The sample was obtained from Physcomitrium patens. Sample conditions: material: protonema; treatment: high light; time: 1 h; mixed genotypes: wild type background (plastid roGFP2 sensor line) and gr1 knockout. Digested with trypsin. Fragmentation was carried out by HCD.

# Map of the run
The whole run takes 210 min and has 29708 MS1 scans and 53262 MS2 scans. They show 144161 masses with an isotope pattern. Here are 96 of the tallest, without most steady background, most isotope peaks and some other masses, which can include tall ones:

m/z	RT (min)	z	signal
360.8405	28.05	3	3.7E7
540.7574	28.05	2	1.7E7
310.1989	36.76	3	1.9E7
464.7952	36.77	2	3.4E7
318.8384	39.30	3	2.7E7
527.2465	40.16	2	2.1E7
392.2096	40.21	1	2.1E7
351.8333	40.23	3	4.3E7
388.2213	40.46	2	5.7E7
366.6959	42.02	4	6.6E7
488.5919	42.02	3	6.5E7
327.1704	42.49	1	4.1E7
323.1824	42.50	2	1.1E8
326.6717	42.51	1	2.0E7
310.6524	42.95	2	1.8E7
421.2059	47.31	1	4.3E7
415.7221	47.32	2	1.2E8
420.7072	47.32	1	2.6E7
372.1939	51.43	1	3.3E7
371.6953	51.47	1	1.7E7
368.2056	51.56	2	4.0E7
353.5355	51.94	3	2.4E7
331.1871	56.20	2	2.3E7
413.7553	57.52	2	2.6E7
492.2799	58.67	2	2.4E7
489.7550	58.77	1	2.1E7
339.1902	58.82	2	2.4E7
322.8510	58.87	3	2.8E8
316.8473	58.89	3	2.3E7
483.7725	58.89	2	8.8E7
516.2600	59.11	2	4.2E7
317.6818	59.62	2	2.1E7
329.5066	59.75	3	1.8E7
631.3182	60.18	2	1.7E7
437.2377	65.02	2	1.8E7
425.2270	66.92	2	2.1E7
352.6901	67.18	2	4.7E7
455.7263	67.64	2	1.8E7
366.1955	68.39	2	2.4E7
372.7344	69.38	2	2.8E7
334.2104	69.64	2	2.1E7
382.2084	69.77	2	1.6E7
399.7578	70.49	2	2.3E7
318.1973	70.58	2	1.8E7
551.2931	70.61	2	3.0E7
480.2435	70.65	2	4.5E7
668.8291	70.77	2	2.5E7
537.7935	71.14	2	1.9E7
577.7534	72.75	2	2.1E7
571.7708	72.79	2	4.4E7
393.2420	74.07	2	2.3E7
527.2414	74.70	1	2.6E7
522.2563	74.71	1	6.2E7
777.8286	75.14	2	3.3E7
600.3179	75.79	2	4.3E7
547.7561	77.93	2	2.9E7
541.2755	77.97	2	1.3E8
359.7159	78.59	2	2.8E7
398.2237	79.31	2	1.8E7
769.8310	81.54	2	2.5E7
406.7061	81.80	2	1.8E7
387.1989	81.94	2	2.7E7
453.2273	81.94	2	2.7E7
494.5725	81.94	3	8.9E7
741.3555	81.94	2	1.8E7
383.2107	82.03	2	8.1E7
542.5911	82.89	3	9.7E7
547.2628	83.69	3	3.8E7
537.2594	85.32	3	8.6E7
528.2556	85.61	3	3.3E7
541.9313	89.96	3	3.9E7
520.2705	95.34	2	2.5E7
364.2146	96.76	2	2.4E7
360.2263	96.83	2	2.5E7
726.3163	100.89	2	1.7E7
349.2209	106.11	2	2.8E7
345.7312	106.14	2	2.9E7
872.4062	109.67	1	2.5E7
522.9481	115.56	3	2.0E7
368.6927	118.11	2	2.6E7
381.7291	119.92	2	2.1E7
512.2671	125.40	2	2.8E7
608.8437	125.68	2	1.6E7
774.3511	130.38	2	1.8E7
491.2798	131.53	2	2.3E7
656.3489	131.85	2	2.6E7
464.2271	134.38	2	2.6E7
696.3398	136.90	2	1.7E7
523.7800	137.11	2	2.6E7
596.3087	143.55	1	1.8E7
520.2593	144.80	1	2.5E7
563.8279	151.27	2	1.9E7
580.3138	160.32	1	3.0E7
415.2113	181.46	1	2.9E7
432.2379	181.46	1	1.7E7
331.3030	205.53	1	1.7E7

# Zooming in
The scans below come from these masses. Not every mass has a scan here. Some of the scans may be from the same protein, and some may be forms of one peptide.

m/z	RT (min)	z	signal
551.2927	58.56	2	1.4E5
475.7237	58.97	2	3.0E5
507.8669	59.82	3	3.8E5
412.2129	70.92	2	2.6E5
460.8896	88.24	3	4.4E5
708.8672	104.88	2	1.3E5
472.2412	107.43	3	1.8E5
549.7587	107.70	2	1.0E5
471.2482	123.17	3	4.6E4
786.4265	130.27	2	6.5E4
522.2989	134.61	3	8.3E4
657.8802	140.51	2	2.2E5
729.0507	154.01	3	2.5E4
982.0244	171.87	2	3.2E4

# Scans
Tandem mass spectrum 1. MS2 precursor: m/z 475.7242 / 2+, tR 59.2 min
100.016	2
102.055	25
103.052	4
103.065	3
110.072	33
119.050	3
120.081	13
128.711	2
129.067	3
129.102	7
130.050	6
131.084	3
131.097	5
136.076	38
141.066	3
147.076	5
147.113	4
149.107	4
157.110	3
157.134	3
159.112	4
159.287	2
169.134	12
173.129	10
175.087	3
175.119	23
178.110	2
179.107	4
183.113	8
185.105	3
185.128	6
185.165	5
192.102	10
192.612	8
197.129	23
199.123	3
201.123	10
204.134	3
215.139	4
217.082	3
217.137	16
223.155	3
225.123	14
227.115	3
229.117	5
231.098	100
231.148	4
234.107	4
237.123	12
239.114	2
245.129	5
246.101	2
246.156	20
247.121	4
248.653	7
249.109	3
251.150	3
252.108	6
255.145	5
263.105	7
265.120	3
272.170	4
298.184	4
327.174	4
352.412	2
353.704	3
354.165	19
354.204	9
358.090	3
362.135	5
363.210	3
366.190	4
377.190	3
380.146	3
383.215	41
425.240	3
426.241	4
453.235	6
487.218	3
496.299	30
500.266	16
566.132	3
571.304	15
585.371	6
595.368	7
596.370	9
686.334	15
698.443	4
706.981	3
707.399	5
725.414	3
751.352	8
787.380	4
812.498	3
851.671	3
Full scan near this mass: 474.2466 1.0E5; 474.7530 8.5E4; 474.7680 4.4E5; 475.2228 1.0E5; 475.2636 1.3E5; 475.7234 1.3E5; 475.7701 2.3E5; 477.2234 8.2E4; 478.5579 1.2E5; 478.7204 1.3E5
Fragment assignments: y1 = 175.12 | y2 = 272.17 | y4 = 500.27 | y5 = 571.30 | y6 = 686.33 | y7 = 787.38 | b2 = 265.12 | b3 = 380.15 | y1-H2O = 157.11 | y2-NH3 = 255.15 | b3-H2O = 362.14 | a2 = 237.12 | immonium Y = 136.08
Proposed peptide: YTDAPMPR - 99%
Source protein: AMP-dependent synthetase/ligase domain-containing protein (LOC112274105, A9U3Q4)

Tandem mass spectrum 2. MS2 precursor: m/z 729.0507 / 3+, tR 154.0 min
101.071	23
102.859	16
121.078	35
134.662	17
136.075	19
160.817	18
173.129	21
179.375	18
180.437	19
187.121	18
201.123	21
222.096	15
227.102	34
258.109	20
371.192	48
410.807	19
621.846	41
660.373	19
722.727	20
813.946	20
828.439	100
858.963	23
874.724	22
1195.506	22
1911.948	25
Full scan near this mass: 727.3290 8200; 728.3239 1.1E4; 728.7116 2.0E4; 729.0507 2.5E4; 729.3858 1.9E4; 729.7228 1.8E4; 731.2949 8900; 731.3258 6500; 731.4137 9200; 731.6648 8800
Fragment assignments: -
Proposed peptide: no peptide assigned

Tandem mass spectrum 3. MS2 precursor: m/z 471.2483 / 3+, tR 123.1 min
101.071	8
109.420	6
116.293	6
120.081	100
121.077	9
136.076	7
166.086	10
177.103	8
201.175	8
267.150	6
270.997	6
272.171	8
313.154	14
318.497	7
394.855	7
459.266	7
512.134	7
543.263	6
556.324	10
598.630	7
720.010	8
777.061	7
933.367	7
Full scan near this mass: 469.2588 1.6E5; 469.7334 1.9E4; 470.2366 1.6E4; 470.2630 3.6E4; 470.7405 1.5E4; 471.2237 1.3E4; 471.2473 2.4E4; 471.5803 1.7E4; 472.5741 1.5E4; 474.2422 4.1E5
Fragment assignments: -
Proposed peptide: no reliable match

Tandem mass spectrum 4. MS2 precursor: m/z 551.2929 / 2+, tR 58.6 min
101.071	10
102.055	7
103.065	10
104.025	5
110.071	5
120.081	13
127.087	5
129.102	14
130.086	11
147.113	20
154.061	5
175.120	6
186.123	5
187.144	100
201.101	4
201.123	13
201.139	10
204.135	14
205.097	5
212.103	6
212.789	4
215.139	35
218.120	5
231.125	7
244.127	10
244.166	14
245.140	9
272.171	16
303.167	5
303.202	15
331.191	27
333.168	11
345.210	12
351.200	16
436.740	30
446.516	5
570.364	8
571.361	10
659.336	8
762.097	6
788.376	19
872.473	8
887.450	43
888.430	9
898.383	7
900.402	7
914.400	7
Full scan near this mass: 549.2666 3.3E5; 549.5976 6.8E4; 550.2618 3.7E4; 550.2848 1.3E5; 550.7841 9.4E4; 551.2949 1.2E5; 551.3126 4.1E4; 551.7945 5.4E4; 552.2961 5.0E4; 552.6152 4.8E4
Fragment assignments: y1 = 147.11 | y2 = 244.17 | y3 = 345.21 | y6 = 659.34 | y7 = 788.38 | y8 = 887.45 | b2 = 215.14 | y1-H2O = 129.10 | y1-NH3 = 130.09 | a2 = 187.14 | immonium Q = 101.07 | immonium E = 102.06
Proposed peptide: TLVEDQATPK - 99%
Source protein: Tudor domain-containing protein (LOC112291746, A0A7I4AQD9)

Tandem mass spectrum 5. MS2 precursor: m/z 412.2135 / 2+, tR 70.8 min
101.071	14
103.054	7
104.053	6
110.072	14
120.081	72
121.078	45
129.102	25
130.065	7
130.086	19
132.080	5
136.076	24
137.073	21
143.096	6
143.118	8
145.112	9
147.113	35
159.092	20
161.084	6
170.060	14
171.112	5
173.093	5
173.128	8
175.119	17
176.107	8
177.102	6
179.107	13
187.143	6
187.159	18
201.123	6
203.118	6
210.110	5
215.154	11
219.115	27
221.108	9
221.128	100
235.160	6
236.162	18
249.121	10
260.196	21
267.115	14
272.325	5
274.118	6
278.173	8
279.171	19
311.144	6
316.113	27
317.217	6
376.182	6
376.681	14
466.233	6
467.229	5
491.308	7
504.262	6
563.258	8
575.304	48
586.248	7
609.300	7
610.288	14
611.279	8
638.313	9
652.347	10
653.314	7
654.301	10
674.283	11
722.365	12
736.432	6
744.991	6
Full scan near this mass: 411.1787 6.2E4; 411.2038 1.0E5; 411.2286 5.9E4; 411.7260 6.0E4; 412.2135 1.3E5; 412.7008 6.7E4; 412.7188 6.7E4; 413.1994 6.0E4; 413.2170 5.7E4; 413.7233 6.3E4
Fragment assignments: y1 = 147.11 | y2 = 260.20 | y4 = 504.26 | y5 = 575.30 | y6 = 722.37 | b2 = 249.12 | y1-H2O = 129.10 | y1-NH3 = 130.09 | a2 = 221.13 | internal-AED = 316.11 | immonium F = 120.08
Proposed peptide: TFAEDLK - 98%
Source protein: AMP-dependent synthetase/ligase domain-containing protein (LOC112274105, A9U3Q4)

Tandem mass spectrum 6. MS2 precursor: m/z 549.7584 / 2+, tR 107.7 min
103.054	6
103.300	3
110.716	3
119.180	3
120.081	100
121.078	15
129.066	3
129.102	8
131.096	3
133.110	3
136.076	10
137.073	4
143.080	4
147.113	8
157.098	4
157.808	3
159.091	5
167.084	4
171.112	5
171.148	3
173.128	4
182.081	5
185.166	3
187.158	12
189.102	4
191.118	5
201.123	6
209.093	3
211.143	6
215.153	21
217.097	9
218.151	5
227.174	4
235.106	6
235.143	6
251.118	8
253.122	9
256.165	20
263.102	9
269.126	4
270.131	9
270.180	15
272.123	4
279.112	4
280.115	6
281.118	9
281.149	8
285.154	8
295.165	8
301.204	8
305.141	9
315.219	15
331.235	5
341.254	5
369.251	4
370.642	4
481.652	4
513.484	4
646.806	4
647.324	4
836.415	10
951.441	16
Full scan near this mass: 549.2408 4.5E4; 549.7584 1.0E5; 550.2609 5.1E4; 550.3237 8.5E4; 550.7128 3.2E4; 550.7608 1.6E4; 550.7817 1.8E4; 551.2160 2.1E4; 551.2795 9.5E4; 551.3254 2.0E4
Fragment assignments: y1 = 147.11 | y2 = 218.15 | y3 = 331.24 | y7 = 836.42 | y8 = 951.44 | b2 = 263.10 | y1-H2O = 129.10 | y2-NH3 = 201.12 | a2 = 235.11 | immonium F = 120.08
Proposed peptide: FDDENFIAK - 99%
Source protein: Peptidyl-prolyl cis-trans isomerase (LOC112288198, A9THM2)

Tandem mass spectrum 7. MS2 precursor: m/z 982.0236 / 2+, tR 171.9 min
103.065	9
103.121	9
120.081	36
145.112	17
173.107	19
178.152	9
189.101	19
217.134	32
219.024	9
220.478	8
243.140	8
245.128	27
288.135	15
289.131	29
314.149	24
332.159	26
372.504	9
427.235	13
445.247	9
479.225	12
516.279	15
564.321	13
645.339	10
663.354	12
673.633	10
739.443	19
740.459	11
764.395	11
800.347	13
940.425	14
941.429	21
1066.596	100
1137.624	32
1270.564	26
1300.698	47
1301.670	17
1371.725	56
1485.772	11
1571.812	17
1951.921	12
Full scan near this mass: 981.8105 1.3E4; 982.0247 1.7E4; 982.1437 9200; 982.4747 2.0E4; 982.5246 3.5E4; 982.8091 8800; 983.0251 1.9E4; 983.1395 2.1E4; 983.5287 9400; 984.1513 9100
Fragment assignments: y7 = 739.44 | y10 = 1066.60 | y11 = 1137.62 | y12 = 1300.70 | y13 = 1371.73 | y15 = 1571.81 | b2 = 245.13 | b4 = 479.23 | b6 = 663.35 | b6-H2O = 645.34 | a2 = 217.13 | internal-PFS-H2O = 314.15 | internal-PFS = 332.16 | internal-PFSI = 445.25 | internal-PFSIA = 516.28 | immonium F = 120.08
Proposed peptide: FPFSIAYAPTEPVLGPTR - 90%
Source protein: Uncharacterized protein (LOC112287841, A9SD86)

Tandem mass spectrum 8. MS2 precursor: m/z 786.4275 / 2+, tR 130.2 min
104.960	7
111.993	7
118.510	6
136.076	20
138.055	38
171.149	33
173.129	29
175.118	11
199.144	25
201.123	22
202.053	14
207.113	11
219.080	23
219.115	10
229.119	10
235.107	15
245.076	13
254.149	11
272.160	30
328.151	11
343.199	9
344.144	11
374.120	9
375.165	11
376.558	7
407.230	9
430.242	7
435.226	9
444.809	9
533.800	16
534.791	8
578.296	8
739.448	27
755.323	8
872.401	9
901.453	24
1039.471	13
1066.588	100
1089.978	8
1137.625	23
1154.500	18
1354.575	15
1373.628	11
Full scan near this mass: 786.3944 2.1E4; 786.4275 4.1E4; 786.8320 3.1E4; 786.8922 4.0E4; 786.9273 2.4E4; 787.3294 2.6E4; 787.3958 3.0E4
Compared with scan 7, the neutral mass is about 391.19 Da lighter. Shared peaks include that scan's y7, y10 and y11. Shifted by that mass: scan 7's b6 to 272.16 (b3 here).
Fragment assignments: y1 = 175.12 | y4 = 430.24 | y7 = 739.45 | y10 = 1066.59 | y10 2+ = 533.80 | y11 = 1137.63 | b2 = 201.12 | b3 = 272.16 | b4 = 435.23 | b3-H2O = 254.15 | a2 = 173.13 | a4 = 407.23 | internal-AY-CO = 207.11 | internal-AY = 235.11 | internal-PTE = 328.15 | immonium Y = 136.08
Proposed peptide: SIAYAPTEPVLGPTR - 99%
Source protein: Uncharacterized protein (LOC112287841, A9SD86)

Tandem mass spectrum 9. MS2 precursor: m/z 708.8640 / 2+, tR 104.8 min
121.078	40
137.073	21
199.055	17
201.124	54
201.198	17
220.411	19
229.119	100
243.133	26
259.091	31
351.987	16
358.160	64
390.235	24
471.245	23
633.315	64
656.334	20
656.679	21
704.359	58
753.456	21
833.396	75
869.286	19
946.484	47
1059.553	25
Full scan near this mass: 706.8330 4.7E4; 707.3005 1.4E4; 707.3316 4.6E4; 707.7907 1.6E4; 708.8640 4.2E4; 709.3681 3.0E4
Fragment assignments: y4 = 390.24 | y7 = 633.32 | y8 = 704.36 | y9 = 833.40 | y10 = 946.48 | b2 = 229.12 | b3 = 358.16 | b4 = 471.25 | a2 = 201.12 | internal-EL = 243.13 | internal-EE = 259.09
Proposed peptide: VEELIEAGADGSVK - 99%
Source protein: Uncharacterized protein (PHYPA_007773, A0A2K1KJZ4)

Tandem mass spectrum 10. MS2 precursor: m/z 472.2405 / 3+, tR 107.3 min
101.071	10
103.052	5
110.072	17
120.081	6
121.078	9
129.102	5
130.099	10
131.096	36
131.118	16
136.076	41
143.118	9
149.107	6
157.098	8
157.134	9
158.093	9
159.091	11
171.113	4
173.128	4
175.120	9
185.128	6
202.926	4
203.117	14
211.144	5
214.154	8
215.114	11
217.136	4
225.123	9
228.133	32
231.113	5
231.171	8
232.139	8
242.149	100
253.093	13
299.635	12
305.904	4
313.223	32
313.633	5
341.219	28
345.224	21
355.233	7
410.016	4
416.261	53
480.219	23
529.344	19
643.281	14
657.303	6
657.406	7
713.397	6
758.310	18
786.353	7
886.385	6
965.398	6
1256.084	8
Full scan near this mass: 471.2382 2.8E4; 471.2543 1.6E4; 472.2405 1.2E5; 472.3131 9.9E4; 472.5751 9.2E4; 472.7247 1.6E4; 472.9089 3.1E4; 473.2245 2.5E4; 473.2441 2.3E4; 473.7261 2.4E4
Fragment assignments: y1 = 175.12 | y2 = 232.14 | y3 = 345.22 | y4 = 416.26 | y5 = 529.34 | y6 = 657.41 | b2 = 253.09 | b4 = 480.22 | b5 = 643.28 | b6 = 758.31 | y1-NH3 = 158.09 | y2-NH3 = 215.11 | b5-NH3 2+ = 313.63 | internal-ALG = 242.15 | internal-IALG = 355.23 | immonium Q = 101.07 | immonium H = 110.07 | immonium Y = 136.08
Proposed peptide: HDLNYDQIALGR - 99%
Source protein: NAD(P)H-quinone oxidoreductase subunit I, chloroplastic (ndhI, Q6YXP9)

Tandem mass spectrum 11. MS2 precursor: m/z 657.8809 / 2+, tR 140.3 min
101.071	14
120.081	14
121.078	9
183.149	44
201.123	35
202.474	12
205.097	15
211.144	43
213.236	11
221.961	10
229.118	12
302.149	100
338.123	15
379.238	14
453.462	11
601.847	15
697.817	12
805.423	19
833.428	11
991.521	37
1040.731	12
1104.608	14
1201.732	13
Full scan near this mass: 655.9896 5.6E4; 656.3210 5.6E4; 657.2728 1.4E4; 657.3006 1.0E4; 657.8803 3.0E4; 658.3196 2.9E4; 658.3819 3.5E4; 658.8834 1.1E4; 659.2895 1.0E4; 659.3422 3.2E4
Fragment assignments: y7 = 805.42 | y9 = 991.52 | y10 = 1104.61 | b2 = 211.14 | a2 = 183.15
Proposed peptide: LPISVIEDSTIK - 85%
Source protein: NAD(P)H-quinone oxidoreductase subunit I, chloroplastic (ndhI, Q6YXP9)

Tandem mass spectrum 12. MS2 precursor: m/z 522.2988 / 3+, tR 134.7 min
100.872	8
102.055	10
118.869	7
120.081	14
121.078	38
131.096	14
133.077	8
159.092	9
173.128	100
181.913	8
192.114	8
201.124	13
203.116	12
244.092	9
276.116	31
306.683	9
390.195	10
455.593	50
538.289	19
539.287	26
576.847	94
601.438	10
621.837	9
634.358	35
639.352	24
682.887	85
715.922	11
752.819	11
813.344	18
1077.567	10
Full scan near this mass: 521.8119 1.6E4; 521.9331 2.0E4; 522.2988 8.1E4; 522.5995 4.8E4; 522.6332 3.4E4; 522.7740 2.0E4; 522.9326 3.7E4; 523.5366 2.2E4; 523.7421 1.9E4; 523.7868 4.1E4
Fragment assignments: y10 2+ = 576.85 | y11 2+ = 634.36 | y12 2+ = 682.89 | y12 3+ = 455.59 | b2 = 201.12 | b12 2+ = 639.35 | a2 = 173.13
Proposed peptide: SIPDIRPGDVVQLR - 90%
Source protein: Plastid ribosomal protein L19 (LOC112276428, A0A2K1IGI8)

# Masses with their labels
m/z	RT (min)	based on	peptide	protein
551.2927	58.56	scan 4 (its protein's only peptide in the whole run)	TLVEDQATPK	Tudor domain-containing protein (A0A7I4AQD9) (rests on one peptide)
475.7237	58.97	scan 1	YTDAPMPR	AMP-dependent synthetase/ligase domain-containing protein (A9U3Q4)
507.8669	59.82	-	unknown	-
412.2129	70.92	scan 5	TFAEDLK	AMP-dependent synthetase/ligase domain-containing protein (A9U3Q4)
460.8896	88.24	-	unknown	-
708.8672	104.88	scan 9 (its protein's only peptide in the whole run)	VEELIEAGADGSVK	Uncharacterized protein (A0A2K1KJZ4) (rests on one peptide)
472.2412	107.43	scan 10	HDLNYDQIALGR	ndhI
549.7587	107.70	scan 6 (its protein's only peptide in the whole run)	FDDENFIAK	Peptidyl-prolyl cis-trans isomerase (A9THM2) (rests on one peptide)
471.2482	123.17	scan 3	unknown	-
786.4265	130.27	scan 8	SIAYAPTEPVLGPTR	Uncharacterized protein (A9SD86)
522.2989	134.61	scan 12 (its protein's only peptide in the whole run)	SIPDIRPGDVVQLR	Plastid ribosomal protein L19 (A0A2K1IGI8) (rests on one peptide)
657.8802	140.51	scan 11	LPISVIEDSTIK	ndhI
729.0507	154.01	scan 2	unknown	-
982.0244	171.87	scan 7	FPFSIAYAPTEPVLGPTR	Uncharacterized protein (A9SD86)

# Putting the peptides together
- Scans 1 and 5: 2 peptides of AMP-dependent synthetase/ligase domain-containing protein (LOC112274105, A9U3Q4). These scans cover residues 496-503 and 687-693 of its 697 residues.
- Scans 7 and 8: 2 peptides of Uncharacterized protein (LOC112287841, A9SD86). These scans cover residues 172-189 of its 231 residues.
- Scans 10 and 11: 2 peptides of NAD(P)H-quinone oxidoreductase subunit I, chloroplastic (ndhI, Q6YXP9). These scans cover residues 133-156 of its 181 residues.